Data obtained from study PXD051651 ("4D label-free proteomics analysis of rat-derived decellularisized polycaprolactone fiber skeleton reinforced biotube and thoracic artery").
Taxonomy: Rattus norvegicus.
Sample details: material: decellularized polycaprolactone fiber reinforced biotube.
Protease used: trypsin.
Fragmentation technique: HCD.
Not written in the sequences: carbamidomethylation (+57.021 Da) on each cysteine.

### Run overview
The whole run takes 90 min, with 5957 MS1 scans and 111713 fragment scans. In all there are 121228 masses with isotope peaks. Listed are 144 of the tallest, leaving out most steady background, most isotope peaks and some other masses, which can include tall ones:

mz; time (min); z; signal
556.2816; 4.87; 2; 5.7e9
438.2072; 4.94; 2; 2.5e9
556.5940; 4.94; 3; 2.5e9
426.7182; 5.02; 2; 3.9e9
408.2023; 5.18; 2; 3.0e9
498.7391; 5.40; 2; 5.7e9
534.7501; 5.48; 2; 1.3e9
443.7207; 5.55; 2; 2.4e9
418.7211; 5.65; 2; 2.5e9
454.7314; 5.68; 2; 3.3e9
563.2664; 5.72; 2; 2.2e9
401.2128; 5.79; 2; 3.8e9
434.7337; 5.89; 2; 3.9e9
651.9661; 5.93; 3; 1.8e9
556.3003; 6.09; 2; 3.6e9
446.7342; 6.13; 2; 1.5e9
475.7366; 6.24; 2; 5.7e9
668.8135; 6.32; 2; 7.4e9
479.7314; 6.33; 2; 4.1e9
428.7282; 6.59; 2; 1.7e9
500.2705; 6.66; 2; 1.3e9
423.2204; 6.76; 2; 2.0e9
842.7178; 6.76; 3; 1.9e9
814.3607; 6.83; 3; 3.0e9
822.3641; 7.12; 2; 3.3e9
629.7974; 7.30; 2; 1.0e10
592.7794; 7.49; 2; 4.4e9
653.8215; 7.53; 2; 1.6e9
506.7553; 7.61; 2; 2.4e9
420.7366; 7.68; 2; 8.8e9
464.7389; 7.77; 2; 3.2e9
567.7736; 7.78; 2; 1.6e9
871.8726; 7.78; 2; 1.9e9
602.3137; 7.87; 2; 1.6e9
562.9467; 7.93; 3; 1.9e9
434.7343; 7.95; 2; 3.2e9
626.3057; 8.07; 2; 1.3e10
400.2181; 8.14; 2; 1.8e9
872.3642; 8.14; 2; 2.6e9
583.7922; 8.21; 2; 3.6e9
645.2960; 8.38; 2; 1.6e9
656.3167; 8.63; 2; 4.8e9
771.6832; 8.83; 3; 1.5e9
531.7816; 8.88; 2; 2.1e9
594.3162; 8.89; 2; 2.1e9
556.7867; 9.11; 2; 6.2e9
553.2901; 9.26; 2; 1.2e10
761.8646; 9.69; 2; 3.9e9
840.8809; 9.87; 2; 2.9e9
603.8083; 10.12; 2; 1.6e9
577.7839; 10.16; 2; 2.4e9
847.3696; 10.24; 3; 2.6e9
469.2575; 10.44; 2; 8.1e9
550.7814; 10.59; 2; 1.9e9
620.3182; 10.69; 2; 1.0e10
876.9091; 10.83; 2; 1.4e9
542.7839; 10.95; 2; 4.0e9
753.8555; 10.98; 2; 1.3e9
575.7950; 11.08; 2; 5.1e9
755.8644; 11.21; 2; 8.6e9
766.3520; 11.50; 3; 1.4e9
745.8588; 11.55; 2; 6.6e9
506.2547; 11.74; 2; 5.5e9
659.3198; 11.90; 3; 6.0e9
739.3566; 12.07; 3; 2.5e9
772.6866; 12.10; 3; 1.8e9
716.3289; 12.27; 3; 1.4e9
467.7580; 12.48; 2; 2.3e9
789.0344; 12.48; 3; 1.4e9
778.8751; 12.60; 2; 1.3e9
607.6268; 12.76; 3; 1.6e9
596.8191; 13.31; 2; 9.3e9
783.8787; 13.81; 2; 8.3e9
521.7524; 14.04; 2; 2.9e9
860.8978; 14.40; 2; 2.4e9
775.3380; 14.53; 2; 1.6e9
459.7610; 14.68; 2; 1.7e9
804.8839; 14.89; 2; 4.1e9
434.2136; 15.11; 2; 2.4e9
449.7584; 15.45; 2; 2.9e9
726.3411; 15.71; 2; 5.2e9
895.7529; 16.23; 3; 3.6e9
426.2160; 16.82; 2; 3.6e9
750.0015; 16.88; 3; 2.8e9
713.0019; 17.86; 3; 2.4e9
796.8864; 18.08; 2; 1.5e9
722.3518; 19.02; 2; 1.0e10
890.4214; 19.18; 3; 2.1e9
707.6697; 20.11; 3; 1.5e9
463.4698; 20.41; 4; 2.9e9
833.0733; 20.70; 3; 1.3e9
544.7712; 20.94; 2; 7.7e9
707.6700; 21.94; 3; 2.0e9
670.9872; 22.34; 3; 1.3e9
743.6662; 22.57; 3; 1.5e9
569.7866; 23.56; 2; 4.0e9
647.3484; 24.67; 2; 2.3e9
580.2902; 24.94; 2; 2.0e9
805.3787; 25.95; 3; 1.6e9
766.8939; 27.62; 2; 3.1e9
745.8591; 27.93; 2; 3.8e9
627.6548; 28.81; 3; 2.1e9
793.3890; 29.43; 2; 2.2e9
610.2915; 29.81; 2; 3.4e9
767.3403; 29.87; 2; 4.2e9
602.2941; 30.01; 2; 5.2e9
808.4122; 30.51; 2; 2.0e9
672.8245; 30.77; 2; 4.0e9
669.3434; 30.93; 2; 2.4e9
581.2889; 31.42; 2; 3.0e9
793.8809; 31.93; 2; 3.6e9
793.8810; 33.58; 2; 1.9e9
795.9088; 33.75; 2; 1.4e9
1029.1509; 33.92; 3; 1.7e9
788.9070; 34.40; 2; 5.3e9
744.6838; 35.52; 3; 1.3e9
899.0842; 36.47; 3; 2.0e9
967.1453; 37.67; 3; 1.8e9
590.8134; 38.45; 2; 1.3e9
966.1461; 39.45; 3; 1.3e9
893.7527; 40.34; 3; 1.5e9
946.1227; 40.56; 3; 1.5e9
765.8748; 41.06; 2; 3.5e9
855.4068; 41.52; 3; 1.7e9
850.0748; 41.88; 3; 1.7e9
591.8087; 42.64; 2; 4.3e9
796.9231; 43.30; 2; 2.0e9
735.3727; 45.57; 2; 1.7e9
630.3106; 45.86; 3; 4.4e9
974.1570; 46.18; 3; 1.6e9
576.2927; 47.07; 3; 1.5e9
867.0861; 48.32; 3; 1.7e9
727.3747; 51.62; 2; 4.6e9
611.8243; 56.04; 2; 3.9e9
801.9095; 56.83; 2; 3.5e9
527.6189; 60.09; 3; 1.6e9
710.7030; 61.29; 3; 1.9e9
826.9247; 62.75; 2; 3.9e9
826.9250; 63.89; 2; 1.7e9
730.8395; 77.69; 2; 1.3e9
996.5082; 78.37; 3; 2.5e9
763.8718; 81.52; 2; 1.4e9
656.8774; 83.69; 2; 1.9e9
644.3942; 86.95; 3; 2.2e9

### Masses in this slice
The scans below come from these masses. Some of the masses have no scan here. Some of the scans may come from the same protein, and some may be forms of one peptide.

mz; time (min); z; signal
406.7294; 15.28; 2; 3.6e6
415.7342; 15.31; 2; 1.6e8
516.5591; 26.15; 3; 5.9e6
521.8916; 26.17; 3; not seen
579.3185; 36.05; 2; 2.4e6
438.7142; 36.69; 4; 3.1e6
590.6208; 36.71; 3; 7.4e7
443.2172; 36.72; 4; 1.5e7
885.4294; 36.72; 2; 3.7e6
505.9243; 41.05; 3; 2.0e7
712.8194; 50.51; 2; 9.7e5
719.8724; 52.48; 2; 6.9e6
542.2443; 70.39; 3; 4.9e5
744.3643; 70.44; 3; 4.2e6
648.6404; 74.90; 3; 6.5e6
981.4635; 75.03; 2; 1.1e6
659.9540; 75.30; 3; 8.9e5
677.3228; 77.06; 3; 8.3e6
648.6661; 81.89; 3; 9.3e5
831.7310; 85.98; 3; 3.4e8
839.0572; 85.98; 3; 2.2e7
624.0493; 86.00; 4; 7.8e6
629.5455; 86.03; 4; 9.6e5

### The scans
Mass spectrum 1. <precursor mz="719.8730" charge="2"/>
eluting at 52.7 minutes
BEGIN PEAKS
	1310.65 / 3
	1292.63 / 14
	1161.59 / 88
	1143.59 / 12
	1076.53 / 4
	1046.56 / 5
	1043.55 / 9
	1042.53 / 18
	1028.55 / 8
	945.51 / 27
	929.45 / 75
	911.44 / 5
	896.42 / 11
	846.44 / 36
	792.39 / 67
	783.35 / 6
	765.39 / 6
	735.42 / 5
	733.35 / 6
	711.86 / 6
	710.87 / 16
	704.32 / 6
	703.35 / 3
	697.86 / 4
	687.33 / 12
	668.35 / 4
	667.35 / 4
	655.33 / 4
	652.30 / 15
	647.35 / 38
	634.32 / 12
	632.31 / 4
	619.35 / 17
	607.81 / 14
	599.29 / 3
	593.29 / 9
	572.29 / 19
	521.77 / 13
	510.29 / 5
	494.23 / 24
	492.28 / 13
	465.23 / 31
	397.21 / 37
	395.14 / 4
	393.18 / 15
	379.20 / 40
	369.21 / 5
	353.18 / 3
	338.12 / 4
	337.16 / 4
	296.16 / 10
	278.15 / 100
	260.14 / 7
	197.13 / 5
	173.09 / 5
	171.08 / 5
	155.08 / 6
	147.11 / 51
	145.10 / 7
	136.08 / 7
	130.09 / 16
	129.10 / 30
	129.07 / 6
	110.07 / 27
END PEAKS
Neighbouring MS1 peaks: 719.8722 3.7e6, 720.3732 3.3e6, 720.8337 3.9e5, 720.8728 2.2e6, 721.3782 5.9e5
Identified fragments: imm(H) = 110.07, y1-H2O = 129.10, y1-NH3 = 130.09, int(AT-CO) = 145.10, y1 = 147.11, int(AT-H2O) = 155.08, int(AT) = 173.09, a2 = 197.13, y2-H2O = 260.14, y2 = 278.15, b3 = 296.16, int(HAQ) = 337.16, a4 = 369.21, b4-H2O = 379.20, y3 = 393.18, b4 = 397.21, y8²⁺ = 465.23, b5-H2O = 492.28, y4 = 494.23, b5 = 510.29, y9²⁺ = 521.77, y10²⁺ = 572.29, y5 = 593.29, y11²⁺ = 607.81, a6 = 619.35, b6 = 647.35, y6-H2O = 703.35, y6-NH3 = 704.32, precursor-H2O²⁺ = 710.87, y7 = 792.39, b8 = 846.44, y8-H2O = 911.44, y8 = 929.45, b9 = 945.51, b10-H2O = 1028.55, y9 = 1042.53, b10 = 1046.56, y10 = 1143.59, b11 = 1161.59, b12 = 1292.63
Top candidate: (-17.03)-QIATLHAQVTDMK 99%

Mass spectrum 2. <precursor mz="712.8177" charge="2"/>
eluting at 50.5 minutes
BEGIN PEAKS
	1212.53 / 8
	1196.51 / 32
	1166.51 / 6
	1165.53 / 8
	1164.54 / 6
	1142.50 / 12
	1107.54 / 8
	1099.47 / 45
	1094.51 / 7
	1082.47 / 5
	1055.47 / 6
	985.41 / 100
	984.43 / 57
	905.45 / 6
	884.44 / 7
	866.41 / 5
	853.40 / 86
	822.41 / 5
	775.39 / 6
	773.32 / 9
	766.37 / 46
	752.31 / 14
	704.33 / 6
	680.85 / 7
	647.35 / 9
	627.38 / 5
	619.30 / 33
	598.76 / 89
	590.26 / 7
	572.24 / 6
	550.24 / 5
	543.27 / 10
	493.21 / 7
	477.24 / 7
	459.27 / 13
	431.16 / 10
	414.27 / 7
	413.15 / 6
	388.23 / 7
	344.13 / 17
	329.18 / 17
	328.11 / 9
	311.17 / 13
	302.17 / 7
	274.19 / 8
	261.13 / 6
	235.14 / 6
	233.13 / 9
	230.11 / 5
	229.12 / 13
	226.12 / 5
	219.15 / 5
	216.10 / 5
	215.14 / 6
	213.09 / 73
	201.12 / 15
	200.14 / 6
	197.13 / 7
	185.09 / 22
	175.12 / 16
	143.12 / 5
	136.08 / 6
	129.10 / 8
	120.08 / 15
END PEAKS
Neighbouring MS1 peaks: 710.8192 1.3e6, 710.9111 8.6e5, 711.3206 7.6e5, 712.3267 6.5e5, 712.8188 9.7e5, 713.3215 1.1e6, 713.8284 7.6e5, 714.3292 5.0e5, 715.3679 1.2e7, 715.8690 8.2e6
Identified fragments: imm(F) = 120.08, y1 = 175.12, int(DP-CO) = 185.09, a2 = 201.12, int(DP) = 213.09, b2 = 229.12, y2 = 274.19, int(DPD) = 328.11, int(PDM) = 344.13, y3 = 388.23, int(PDMS) = 431.16, y4 = 459.27, y9²⁺ = 550.24, b5 = 572.24, y10²⁺ = 598.76, y5 = 619.30, y6 = 766.37, y7 = 853.40, y8 = 984.43, y9 = 1099.47, y10 = 1196.51
Top candidate: LDPDMSFCANVR 99%

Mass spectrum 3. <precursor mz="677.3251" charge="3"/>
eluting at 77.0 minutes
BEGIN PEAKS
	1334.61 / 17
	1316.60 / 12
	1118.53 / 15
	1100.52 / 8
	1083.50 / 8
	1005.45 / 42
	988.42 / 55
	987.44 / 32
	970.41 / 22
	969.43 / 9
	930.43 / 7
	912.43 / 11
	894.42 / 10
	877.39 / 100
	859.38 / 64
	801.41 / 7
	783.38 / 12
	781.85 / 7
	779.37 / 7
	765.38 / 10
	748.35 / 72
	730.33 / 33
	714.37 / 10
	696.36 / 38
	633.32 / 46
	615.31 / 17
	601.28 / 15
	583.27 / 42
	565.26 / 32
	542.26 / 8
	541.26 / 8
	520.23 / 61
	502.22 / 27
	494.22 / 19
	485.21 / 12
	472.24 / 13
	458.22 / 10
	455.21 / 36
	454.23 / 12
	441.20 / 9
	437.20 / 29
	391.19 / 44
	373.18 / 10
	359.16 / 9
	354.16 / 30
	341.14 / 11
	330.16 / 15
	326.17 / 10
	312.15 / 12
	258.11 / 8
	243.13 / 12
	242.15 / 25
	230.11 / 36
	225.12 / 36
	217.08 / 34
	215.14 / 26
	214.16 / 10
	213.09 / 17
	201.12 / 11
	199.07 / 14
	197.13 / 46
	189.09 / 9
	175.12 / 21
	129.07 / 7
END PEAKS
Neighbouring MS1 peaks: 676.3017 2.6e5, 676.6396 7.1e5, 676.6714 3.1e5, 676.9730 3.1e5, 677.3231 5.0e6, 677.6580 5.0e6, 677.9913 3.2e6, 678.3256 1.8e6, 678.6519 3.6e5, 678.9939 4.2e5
Identified fragments: no ion series assigned
Top candidate: unknown

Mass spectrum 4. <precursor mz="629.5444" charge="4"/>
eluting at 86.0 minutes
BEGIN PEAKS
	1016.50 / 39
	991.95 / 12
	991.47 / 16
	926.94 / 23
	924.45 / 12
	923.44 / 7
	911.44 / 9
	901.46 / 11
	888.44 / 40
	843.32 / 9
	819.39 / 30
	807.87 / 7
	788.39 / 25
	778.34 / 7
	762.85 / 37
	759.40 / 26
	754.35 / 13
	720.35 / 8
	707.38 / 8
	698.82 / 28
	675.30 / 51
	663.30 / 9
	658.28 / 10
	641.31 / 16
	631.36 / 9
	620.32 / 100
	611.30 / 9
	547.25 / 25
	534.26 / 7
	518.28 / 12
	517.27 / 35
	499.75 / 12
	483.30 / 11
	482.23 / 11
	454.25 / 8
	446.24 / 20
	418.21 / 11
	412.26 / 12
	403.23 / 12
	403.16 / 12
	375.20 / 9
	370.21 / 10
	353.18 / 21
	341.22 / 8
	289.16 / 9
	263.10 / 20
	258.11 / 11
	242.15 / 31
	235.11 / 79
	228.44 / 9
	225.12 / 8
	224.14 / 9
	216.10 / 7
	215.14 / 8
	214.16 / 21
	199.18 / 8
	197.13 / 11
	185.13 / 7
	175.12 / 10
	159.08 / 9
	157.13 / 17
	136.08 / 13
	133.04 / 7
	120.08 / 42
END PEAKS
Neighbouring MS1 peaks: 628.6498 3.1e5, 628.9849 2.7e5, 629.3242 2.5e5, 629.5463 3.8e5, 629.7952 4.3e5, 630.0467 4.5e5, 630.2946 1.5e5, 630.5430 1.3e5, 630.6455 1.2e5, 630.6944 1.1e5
Identified fragments: imm(F) = 120.08, int(AL-CO) = 157.13, int(SA) = 159.08, y1 = 175.12, int(AL) = 185.13, int(QL-CO) = 214.16, int(SQ) = 216.10, a2 = 235.11, int(QL) = 242.15, int(QE) = 258.11, b2 = 263.10, y2 = 289.16, int(QLQ) = 370.21, b4-H2O = 403.16, y3 = 418.21, b5 = 534.26, y4 = 547.25, y10²⁺ = 641.31, y5-NH3 = 658.28, b6 = 663.30, y5 = 675.30, y11²⁺ = 698.82, y12²⁺ = 762.85, y6 = 788.39, y13²⁺ = 819.39, y15²⁺ = 926.94, b9 = 991.47
Top candidate: DFSALESQLQDTQELLQEENR, carrying a sodium ion in place of a proton (+21.982 Da) at an undetermined site 90%

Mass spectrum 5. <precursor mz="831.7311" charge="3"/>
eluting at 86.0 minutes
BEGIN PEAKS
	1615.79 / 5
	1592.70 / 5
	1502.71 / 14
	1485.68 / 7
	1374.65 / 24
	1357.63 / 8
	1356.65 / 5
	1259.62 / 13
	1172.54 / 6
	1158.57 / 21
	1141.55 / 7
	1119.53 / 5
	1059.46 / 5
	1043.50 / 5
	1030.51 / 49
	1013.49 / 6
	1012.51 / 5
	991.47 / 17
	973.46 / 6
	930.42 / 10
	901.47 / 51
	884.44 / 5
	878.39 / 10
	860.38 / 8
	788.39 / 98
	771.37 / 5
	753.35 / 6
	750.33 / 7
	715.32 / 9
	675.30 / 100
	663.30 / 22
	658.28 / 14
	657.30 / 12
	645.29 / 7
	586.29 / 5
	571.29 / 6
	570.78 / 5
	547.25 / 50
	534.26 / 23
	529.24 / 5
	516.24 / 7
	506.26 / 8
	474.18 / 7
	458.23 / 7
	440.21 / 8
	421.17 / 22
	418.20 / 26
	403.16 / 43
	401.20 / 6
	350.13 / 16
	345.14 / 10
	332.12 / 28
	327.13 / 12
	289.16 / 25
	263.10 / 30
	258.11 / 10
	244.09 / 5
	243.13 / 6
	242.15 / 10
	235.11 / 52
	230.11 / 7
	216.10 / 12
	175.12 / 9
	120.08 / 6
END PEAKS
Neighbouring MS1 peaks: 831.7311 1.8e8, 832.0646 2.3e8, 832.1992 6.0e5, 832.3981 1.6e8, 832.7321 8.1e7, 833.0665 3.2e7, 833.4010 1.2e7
Against scan 4, the neutral mass is about 21.98 Da lighter. Recurring here: scan 4's b6, b9, y1, y2, y3, y4, y5 and y6.
Identified fragments: imm(F) = 120.08, y1 = 175.12, int(SQ) = 216.10, int(TQ) = 230.11, a2 = 235.11, int(QL) = 242.15, int(LE) = 243.13, int(QD) = 244.09, int(QE) = 258.11, b2 = 263.10, y2 = 289.16, int(ESQ-H2O) = 327.13, b3-H2O = 332.12, int(ESQ) = 345.14, b3 = 350.13, int(SALE) = 401.20, b4-H2O = 403.16, y3 = 418.20, b4 = 421.17, int(LESQ) = 458.23, int(DTQE) = 474.18, a5 = 506.26, b5-H2O = 516.24, y4-H2O = 529.24, b5 = 534.26, y4 = 547.25, y9-H2O²⁺ = 570.78, b6-H2O = 645.29, y5-H2O = 657.30, y5-NH3 = 658.28, b6 = 663.30, y5 = 675.30, b7 = 750.33, y6-NH3 = 771.37, y6 = 788.39, b8-H2O = 860.38, b8 = 878.39, y7-NH3 = 884.44, y7 = 901.47, b9-H2O = 973.46, b9 = 991.47, y8-H2O = 1012.51, y8-NH3 = 1013.49, y8 = 1030.51, b10 = 1119.53, y9-NH3 = 1141.55, y9 = 1158.57, y10 = 1259.62, y11-H2O = 1356.65, y11-NH3 = 1357.63, y11 = 1374.65, y12-NH3 = 1485.68, y12 = 1502.71, b14 = 1592.70, y13 = 1615.79
Top candidate: DFSALESQLQDTQELLQEENR 99%

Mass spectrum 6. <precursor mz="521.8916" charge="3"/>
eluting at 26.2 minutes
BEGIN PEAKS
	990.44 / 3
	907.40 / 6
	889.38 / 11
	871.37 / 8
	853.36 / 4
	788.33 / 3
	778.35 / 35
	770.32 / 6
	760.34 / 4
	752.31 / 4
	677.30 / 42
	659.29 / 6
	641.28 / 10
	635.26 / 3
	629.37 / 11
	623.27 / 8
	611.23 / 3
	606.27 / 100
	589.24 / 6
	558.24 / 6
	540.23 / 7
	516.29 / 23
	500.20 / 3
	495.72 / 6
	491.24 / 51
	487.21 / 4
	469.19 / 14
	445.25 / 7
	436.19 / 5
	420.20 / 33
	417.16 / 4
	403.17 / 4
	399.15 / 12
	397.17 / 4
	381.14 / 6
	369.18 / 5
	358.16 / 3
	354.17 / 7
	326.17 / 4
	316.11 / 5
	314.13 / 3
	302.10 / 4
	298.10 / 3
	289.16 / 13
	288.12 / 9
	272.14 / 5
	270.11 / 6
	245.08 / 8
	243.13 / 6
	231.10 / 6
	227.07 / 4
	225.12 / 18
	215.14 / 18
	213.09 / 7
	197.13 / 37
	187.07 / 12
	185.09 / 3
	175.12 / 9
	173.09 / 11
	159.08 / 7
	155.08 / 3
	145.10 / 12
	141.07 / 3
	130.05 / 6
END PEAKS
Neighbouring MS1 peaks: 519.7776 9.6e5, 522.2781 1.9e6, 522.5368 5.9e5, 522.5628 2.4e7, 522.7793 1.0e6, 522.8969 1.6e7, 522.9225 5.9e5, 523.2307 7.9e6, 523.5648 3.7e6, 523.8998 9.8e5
Identified fragments: no ion series assigned
Top candidate: no peptide assigned

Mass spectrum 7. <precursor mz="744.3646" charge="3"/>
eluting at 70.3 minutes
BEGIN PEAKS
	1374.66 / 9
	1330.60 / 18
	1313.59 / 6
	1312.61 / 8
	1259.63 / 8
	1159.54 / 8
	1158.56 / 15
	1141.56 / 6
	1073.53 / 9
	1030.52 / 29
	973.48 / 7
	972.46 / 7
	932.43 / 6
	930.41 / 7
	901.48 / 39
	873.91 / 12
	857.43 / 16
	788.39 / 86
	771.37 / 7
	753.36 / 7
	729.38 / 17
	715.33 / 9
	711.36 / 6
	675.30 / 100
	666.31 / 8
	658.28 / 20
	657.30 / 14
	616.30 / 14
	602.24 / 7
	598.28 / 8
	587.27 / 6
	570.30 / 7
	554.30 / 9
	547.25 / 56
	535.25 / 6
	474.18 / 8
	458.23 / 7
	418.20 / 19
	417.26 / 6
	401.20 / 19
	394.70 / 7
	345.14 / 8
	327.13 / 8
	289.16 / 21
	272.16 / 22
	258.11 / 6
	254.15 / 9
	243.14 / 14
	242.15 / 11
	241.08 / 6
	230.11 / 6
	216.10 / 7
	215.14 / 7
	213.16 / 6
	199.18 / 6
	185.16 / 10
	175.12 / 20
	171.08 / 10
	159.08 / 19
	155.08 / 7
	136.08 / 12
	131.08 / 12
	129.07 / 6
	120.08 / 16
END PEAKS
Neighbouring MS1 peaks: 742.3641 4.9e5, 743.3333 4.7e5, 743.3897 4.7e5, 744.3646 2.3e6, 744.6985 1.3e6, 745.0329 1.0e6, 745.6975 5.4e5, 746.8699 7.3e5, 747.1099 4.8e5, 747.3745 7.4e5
Relative to scan 5, the neutral mass is about 262.10 Da lighter. Shared peaks include that scan's y4, y5, y6, y7, y8, y9, y10 and y11. Shifted by that mass: that scan's b4 to 159.08 (b2 here), b5 to 272.16 (b3 here), b6 to 401.20 (b4 here), b8 to 616.30 (b6 here), b9 to 729.38 (b7 here).
Identified fragments: a2 = 131.08, b2 = 159.08, y1 = 175.12, int(LE-CO) = 215.14, int(SQ) = 216.10, int(TQ) = 230.11, int(QL) = 242.15, int(LE) = 243.14, b3-H2O = 254.15, int(QE) = 258.11, b3 = 272.16, y2 = 289.16, int(ESQ-H2O) = 327.13, int(ESQ) = 345.14, y6²⁺ = 394.70, b4 = 401.20, y3 = 418.20, int(LESQ) = 458.23, int(DTQE) = 474.18, y4 = 547.25, b6-H2O = 598.28, b6 = 616.30, y5-H2O = 657.30, y5-NH3 = 658.28, y5 = 675.30, b7-H2O = 711.36, b7 = 729.38, y6-NH3 = 771.37, y6 = 788.39, b8 = 857.43, y7 = 901.48, b9 = 972.46, y8 = 1030.52, b10 = 1073.53, y9-NH3 = 1141.56, y9 = 1158.56, y10 = 1259.63, b12-H2O = 1312.61, b12-NH3 = 1313.59, b12 = 1330.60, y11 = 1374.66
Top candidate: SALESQLQDTQELLQEENR 99%

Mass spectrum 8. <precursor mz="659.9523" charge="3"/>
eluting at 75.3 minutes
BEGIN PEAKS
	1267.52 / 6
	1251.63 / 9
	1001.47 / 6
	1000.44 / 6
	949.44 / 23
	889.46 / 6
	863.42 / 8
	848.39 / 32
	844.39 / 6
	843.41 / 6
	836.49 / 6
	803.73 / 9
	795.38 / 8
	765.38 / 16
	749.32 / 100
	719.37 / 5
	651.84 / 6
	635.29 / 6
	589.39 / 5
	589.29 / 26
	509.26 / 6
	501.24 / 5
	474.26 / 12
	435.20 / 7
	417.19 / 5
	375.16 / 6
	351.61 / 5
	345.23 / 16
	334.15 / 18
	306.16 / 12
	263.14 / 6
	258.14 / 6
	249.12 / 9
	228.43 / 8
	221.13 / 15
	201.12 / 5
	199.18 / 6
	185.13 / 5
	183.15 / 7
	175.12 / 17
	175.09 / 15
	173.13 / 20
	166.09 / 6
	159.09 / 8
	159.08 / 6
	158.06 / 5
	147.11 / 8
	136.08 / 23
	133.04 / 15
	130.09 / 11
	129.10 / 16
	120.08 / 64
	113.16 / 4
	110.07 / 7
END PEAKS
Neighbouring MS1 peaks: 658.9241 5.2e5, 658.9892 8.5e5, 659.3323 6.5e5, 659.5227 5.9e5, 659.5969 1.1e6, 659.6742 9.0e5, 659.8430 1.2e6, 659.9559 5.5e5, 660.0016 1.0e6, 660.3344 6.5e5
Identified fragments: imm(F) = 120.08, imm(C(cam)) = 133.04, int(TG) = 159.08, imm(W) = 159.09, int(TV-CO) = 173.13, y1 = 175.12, int(TV) = 201.12, int(TF-CO) = 221.13, int(TF) = 249.12, a2 = 306.16, b2 = 334.15, y3 = 345.23, y6²⁺ = 375.16, b3-H2O = 417.19, b3 = 435.20, y4 = 474.26, y5 = 589.29, y6 = 749.32, y7 = 848.39, y8 = 949.44, y11 = 1267.52
Top candidate: FWTFETGCTVCDEGLR 99%

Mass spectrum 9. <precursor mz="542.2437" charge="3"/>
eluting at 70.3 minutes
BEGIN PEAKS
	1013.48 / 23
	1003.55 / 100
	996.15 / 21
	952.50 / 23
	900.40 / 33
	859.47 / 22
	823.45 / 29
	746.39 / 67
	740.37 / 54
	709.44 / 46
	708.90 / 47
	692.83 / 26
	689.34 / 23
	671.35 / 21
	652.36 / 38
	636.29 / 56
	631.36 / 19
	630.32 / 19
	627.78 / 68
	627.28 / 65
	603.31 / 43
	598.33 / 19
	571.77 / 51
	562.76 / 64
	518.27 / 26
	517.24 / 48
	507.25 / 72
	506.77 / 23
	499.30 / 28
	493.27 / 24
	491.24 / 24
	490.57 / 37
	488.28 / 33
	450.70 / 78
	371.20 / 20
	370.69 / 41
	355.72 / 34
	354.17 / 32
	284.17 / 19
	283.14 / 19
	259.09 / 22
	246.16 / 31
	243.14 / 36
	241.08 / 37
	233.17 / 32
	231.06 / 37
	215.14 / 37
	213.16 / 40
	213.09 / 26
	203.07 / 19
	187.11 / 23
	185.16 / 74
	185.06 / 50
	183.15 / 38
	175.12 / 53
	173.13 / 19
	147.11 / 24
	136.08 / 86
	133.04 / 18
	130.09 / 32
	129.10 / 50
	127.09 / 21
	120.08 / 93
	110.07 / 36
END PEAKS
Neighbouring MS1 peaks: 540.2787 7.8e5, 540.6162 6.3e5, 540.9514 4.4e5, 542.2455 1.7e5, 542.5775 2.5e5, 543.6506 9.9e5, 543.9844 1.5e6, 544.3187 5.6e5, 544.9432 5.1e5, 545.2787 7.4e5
Identified fragments: imm(H) = 110.07, imm(C(cam)) = 133.04, y1 = 175.12, a2 = 213.09, b2 = 241.08, y2 = 246.16, b3 = 354.17, y6²⁺ = 370.69, y7²⁺ = 450.70, y4 = 488.28, y8²⁺ = 507.25, y9-H2O²⁺ = 562.76, y9²⁺ = 571.77, y5 = 603.31, y10-H2O²⁺ = 627.28, y10-NH3²⁺ = 627.78, y10²⁺ = 636.29, y11²⁺ = 692.83, y6 = 740.37, y7 = 900.40, y8 = 1013.48
Top candidate: (-17.03)-QELEEICHDLEAR 90%

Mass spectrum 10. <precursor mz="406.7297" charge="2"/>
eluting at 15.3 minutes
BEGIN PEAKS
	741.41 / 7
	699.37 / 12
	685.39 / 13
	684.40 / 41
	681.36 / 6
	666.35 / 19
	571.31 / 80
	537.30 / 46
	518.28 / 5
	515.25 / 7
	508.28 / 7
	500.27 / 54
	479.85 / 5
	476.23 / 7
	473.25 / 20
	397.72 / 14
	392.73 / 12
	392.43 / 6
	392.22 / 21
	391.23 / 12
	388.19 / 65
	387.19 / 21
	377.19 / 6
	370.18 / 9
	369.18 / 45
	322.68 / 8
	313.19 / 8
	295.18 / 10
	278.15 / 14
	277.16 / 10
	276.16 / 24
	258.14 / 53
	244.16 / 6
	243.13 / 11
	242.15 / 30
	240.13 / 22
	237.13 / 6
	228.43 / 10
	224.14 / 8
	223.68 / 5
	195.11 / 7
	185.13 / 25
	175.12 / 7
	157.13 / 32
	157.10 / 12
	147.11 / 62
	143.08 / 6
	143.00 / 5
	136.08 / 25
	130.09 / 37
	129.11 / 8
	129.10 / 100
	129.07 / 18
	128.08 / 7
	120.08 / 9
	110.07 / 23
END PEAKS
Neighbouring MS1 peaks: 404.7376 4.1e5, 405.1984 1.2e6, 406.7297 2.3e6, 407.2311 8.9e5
Identified fragments: b2 = 129.07, y1-H2O = 129.10, y1-NH3 = 130.09, y1 = 147.11, int(AL-CO) = 157.13, int(AL) = 185.13, b3-H2O = 224.14, y2-H2O = 240.13, b3 = 242.15, int(LE) = 243.13, y2 = 258.14, y5-H2O²⁺ = 277.16, b4-H2O = 295.18, b4 = 313.19, y3-H2O = 369.18, y3 = 387.19, precursor-H2O²⁺ = 397.72, y4 = 500.27, b6-H2O = 537.30, y5 = 571.31, b7 = 666.35, y6 = 684.40
Top candidate: GALALEE(-18.01)K 50%; alternatively GALALE(-18.01)EK 35%
The fragments leave the site open.

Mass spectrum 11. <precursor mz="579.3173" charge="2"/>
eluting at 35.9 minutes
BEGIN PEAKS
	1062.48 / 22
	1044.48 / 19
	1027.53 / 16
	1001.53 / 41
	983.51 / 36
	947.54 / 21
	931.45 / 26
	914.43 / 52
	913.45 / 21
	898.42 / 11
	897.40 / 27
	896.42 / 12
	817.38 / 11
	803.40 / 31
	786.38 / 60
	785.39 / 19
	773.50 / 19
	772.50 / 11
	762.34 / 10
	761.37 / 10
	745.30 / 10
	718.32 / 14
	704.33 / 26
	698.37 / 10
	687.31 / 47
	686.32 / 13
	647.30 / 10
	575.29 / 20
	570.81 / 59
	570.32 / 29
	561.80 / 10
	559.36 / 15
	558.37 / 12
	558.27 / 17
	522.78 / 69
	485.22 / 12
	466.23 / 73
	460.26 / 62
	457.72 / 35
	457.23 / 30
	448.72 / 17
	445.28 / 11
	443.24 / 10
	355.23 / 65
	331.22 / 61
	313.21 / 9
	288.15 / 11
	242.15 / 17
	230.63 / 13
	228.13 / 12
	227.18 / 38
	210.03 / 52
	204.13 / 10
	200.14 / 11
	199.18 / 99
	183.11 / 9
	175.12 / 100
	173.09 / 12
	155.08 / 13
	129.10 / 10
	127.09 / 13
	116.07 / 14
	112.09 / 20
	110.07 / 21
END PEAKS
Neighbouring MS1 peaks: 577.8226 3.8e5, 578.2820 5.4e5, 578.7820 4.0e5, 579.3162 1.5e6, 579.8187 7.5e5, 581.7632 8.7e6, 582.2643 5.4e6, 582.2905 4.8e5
Identified fragments: imm(R-NH3) = 112.09, y1 = 175.12, a2 = 199.18, int(QV-CO) = 200.14, b2 = 227.18, int(QV) = 228.13, int(LQ) = 242.15, y4²⁺ = 288.15, y2-H2O = 313.21, y2 = 331.22, b3 = 355.23, y3-NH3 = 443.24, y7-H2O²⁺ = 457.23, y7-NH3²⁺ = 457.72, y3 = 460.26, y7²⁺ = 466.23, y8²⁺ = 522.78, y4-NH3 = 558.27, precursor-H2O²⁺ = 570.32, precursor-NH3²⁺ = 570.81, y4 = 575.29, y5-H2O = 686.32, y5-NH3 = 687.31, b6 = 698.37, y5 = 704.33, y6-H2O = 785.39, y6-NH3 = 786.38, y6 = 803.40, y7-H2O = 913.45, y7-NH3 = 914.43, y7 = 931.45, b8 = 983.51, y8-NH3 = 1027.53
Top candidate: LLQVEDERR 99%

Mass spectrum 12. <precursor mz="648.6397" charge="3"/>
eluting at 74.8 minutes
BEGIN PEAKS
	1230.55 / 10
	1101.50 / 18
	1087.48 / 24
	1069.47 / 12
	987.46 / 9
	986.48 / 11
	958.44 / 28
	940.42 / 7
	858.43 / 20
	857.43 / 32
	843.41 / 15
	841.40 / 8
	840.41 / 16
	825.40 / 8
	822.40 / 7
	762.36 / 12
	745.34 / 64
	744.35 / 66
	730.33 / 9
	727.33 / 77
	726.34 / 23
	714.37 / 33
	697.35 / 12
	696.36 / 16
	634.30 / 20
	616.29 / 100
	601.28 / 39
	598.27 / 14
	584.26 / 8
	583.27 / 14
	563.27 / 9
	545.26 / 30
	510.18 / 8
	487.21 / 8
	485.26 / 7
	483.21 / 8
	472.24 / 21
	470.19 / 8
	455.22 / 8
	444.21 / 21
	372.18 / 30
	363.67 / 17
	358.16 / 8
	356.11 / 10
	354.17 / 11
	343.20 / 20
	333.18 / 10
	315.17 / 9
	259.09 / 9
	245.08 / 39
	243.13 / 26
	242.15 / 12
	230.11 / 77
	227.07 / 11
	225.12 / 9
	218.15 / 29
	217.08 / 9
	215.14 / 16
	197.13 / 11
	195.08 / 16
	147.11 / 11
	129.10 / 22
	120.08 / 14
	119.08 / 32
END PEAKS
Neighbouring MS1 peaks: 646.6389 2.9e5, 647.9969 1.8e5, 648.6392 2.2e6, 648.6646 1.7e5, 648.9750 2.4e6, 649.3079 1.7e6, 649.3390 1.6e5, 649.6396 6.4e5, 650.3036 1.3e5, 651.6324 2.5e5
Identified fragments: no ion series assigned
Top candidate: no peptide assigned

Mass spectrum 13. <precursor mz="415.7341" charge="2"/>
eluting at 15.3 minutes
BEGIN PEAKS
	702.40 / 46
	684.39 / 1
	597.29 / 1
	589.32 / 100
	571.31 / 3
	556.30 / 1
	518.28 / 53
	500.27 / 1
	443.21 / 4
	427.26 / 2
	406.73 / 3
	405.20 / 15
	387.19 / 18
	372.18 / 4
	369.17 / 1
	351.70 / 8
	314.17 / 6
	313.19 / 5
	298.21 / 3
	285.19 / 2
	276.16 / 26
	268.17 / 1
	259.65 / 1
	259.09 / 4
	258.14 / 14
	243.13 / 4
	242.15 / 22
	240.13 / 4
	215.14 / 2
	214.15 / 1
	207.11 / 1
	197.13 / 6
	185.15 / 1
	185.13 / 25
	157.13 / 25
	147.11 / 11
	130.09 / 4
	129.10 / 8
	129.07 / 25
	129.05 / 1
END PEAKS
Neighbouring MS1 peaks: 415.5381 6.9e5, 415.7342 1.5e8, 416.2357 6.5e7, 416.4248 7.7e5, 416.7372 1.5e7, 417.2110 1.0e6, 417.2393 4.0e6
Identified fragments: b2 = 129.07, y1-H2O = 129.10, y1-NH3 = 130.09, y1 = 147.11, int(AL-CO) = 157.13, int(AL) = 185.13, a3 = 214.15, b3 = 242.15, y2-H2O = 258.14, int(EE) = 259.09, y4²⁺ = 259.65, y2 = 276.16, a4 = 285.19, int(LAL) = 298.21, b4 = 313.19, int(ALE) = 314.17, y6²⁺ = 351.70, int(LEE) = 372.18, y3-H2O = 387.19, y3 = 405.20, precursor-H2O²⁺ = 406.73, int(LALE) = 427.26, int(ALEE) = 443.21, y4-H2O = 500.27, y4 = 518.28, y5-H2O = 571.31, y5 = 589.32, y6-H2O = 684.39, y6 = 702.40
Top candidate: GALALEEK 99%

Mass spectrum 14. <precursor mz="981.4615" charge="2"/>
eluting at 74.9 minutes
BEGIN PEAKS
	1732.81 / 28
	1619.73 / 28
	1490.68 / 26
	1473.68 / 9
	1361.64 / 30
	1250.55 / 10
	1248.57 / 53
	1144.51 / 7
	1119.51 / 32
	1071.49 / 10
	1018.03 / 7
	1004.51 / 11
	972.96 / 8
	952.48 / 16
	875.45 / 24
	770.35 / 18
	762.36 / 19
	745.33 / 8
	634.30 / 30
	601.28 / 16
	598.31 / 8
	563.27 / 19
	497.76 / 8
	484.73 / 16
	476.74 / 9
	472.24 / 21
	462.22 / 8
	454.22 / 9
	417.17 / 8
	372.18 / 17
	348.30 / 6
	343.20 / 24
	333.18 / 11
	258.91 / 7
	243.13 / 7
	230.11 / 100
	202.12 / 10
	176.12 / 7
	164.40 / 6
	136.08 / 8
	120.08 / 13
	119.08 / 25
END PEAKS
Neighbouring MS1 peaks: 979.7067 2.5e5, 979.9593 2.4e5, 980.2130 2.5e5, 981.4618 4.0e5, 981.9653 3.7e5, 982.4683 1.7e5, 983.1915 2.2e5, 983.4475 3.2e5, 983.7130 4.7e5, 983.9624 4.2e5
Identified fragments: a2 = 202.12, b2 = 230.11, int(LE) = 243.13, y3 = 333.18, b3 = 343.20, int(LEE) = 372.18, y4 = 462.22, b4 = 472.24, y5 = 563.27, b5 = 601.28, y6 = 634.30, y7-NH3 = 745.33, y7 = 762.36, y8 = 875.45, precursor-NH3²⁺ = 972.96, y10 = 1119.51, y11 = 1248.57, y12 = 1361.64, y13-NH3 = 1473.68, y13 = 1490.68, y14 = 1619.73, y15 = 1732.81
Top candidate: TQLEELEDELQATEDAK 99%

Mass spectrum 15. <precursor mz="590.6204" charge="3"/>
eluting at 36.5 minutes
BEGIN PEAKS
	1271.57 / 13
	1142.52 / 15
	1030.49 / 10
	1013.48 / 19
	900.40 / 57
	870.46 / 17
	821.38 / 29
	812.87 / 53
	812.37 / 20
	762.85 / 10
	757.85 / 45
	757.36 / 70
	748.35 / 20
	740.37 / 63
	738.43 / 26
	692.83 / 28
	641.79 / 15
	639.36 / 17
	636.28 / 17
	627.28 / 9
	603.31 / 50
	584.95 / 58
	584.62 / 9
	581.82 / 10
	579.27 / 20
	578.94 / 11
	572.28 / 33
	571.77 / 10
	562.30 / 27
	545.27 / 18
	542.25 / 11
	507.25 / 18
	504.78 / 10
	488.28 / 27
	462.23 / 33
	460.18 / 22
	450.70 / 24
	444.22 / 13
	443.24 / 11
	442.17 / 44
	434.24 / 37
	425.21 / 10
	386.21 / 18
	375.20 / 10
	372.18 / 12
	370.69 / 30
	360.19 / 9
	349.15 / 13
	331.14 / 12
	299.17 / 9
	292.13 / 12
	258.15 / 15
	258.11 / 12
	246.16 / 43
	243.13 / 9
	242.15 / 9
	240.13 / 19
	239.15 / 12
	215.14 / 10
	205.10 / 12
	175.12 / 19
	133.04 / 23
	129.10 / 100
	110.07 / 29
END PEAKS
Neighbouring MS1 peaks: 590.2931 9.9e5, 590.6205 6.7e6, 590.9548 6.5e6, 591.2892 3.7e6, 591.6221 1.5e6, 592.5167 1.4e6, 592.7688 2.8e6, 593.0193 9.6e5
Relative to scan 9, the neutral mass is about 145.13 Da heavier. The peaks in common include scan 9's y6²⁺, y7, y7²⁺, y8, y8²⁺, y9²⁺, y10²⁺ and y11²⁺. Moved by the same mass: that scan's b2 to 386.21 (b3 here).
Identified fragments: imm(H) = 110.07, imm(C(cam)) = 133.04, y1 = 175.12, int(EL-CO) = 215.14, b2-H2O = 239.15, b2-NH3 = 240.13, int(EL) = 243.13, y2 = 246.16, int(QE) = 258.11, y6²⁺ = 370.69, int(ELE) = 372.18, b3 = 386.21, y7²⁺ = 450.70, y4 = 488.28, y8²⁺ = 507.25, y9²⁺ = 571.77, precursor-H2O³⁺ = 584.62, precursor-NH3³⁺ = 584.95, y5 = 603.31, y10-H2O²⁺ = 627.28, y10²⁺ = 636.28, b10²⁺ = 641.79, y11²⁺ = 692.83, y6 = 740.37, y12-H2O²⁺ = 748.35, b12²⁺ = 762.85, y13-H2O²⁺ = 812.37, y13-NH3²⁺ = 812.87, y13²⁺ = 821.38, b7 = 870.46, y7 = 900.40, y8 = 1013.48, b8 = 1030.49, y9 = 1142.52, y10 = 1271.57
Top candidate: KQELEEICHDLEAR 99%

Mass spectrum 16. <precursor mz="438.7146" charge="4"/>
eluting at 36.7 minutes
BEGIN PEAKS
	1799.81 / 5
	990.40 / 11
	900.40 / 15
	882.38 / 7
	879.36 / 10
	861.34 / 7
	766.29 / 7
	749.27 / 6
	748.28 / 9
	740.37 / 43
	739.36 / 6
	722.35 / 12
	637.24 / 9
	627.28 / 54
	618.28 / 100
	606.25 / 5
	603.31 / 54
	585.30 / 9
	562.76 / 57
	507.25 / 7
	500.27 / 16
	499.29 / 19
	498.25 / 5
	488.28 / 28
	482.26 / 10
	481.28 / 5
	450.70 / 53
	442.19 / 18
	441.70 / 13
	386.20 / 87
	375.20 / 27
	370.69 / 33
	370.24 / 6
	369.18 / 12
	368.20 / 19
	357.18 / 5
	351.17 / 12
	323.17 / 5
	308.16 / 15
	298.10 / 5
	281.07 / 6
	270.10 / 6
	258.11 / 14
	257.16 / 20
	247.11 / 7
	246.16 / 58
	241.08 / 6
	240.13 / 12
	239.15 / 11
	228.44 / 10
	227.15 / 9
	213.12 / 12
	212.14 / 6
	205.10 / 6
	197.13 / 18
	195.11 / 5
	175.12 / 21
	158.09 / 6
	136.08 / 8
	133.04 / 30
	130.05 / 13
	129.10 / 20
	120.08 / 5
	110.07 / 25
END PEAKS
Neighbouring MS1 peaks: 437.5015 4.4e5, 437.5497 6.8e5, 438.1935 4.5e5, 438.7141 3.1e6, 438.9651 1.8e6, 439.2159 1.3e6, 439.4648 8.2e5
Relative to scan 15, the neutral mass is about 18.01 Da lighter. Shared peaks include that scan's y2, y4, y5, y6, y6²⁺, y7, y7²⁺ and y8²⁺. Shifted by that mass, divided by the ion's charge: that scan's y9²⁺ to 562.76, y10²⁺ to 627.28.
Identified fragments: imm(H) = 110.07, b2-H2O²⁺ = 120.08, imm(C(cam)) = 133.04, y1-NH3 = 158.09, y1 = 175.12, b2-H2O = 239.15, b2-NH3 = 240.13, int(EE(-18.01)) = 241.08, y2 = 246.16, b2 = 257.16, int(QE) = 258.11, int(CH-CO) = 270.10, int(CH) = 298.10, b3-H2O = 368.20, b3-NH3 = 369.18, y6²⁺ = 370.69, y3 = 375.20, b3 = 386.20, y7-H2O²⁺ = 441.70, y7-NH3²⁺ = 442.19, y7²⁺ = 450.70, b4-H2O = 481.28, b4-NH3 = 482.26, y4 = 488.28, b4 = 499.29, y8²⁺ = 507.25, y9²⁺ = 562.76, y5-H2O = 585.30, y5 = 603.31, y10-H2O²⁺ = 618.28, y10²⁺ = 627.28, y6-H2O = 722.35, b6 = 739.36, y6 = 740.37, y7-H2O = 882.38, y7 = 900.40
Top candidate: KQELEE(-18.01)ICHDLEAR 85%; alternatively none of these 15%

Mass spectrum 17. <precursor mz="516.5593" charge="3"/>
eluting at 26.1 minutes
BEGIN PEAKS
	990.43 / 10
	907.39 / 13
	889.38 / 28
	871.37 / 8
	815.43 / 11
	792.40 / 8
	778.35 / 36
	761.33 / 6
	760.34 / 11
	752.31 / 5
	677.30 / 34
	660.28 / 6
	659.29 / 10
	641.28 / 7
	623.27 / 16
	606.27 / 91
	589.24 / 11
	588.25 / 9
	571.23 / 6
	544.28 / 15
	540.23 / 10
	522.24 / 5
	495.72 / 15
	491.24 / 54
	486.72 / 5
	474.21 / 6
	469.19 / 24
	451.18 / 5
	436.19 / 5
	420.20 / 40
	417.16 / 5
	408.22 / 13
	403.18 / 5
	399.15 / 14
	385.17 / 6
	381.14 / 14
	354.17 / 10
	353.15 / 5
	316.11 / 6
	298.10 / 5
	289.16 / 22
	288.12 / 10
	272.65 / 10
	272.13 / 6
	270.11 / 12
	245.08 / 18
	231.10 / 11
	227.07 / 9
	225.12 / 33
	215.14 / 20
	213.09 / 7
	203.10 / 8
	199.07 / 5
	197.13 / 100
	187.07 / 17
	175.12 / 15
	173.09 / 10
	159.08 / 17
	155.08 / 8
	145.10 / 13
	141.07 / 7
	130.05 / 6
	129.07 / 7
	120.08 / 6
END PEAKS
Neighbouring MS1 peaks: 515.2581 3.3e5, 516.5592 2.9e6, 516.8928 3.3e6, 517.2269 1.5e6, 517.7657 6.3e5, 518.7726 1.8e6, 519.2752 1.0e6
Identified fragments: no ion series assigned
Top candidate: no confident match

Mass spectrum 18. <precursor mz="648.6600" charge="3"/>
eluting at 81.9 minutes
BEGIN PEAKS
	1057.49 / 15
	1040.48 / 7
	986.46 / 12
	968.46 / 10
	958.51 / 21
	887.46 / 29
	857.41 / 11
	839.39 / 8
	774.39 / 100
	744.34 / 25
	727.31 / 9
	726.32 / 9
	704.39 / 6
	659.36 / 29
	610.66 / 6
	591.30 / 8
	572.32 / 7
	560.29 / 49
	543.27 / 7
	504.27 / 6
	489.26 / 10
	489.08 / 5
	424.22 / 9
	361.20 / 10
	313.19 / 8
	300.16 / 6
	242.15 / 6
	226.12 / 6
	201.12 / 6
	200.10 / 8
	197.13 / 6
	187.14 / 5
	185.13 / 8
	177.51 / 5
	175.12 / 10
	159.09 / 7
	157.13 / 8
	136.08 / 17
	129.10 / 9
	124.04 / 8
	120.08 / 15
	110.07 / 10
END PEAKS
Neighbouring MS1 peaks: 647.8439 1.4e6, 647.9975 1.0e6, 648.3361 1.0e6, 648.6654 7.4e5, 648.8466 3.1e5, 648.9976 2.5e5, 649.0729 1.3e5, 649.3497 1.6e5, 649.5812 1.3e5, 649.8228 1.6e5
Identified fragments: int(LA-CO) = 157.13, imm(W) = 159.09, y1 = 175.12, int(LA) = 185.13, int(AQ) = 200.10, b2 = 242.15, int(AID) = 300.16, b3 = 313.19, y2 = 361.20, b4-NH3 = 424.22, y3 = 489.26, y4-NH3 = 543.27, y4 = 560.29, y5 = 659.36, b7-H2O = 726.32, b7-NH3 = 727.31, b7 = 744.34, y6 = 774.39, b8 = 857.41, y7 = 887.46, y8 = 958.51, b9 = 986.46, b10-NH3 = 1040.48, b10 = 1057.49
Top candidate: QLAQMGDLEAIDVAQWR 99%

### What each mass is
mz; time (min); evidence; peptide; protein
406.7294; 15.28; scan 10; GALALEE(-18.01)K (site uncertain); Myh9
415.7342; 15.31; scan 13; GALALEEK; Myh9
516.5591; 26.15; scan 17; unknown; -
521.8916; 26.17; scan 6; unknown; -
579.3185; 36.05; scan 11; LLQVEDERR; Myh9
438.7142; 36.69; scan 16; KQELEE(-18.01)ICHDLEAR; Myh9
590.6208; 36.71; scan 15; KQELEEICHDLEAR; Myh9
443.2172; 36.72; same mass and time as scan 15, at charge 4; KQELEEICHDLEAR; Myh9
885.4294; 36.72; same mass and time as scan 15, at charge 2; KQELEEICHDLEAR; Myh9
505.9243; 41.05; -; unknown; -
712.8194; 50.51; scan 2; LDPDMSFCANVR; Plod1
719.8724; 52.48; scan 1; (-17.03)-QIATLHAQVTDMK; Myh9
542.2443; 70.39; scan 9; (-17.03)-QELEEICHDLEAR; Myh9
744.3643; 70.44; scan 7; SALESQLQDTQELLQEENR; Myh9
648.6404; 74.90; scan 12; unknown; -
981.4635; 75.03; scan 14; TQLEELEDELQATEDAK; Myh9 (or a close relative)
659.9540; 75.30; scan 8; FWTFETGCTVCDEGLR; Plod1
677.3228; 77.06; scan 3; unknown; -
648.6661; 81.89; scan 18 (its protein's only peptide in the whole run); QLAQMGDLEAIDVAQWR; Adprh (rests on one peptide)
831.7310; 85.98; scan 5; DFSALESQLQDTQELLQEENR; Myh9
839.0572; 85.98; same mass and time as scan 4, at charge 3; DFSALESQLQDTQELLQEENR with a sodium ion in place of a proton (+21.982 Da) (unlocalised); Myh9
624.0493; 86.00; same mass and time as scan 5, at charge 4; DFSALESQLQDTQELLQEENR; Myh9
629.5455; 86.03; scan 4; DFSALESQLQDTQELLQEENR with a sodium ion in place of a proton (+21.982 Da) (unlocalised); Myh9

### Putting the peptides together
- Scans 1, 4, 5, 7, 9, 10, 11, 13, 14, 15 and 16: 8 peptides of Myosin-9 (Myh9, Q62812). These scans cover residues 910-923, 1302-1322, 1359-1371, 1540-1556, 1718-1725 and 1849-1857 of its 1961 residues. 1 of the peptides could also come from a close relative.
- Scans 2 and 8: 2 peptides of Procollagen-lysine,2-oxoglutarate 5-dioxygenase 1 (Plod1, Q63321). These scans cover residues 261-276 and 478-489 of its 728 residues.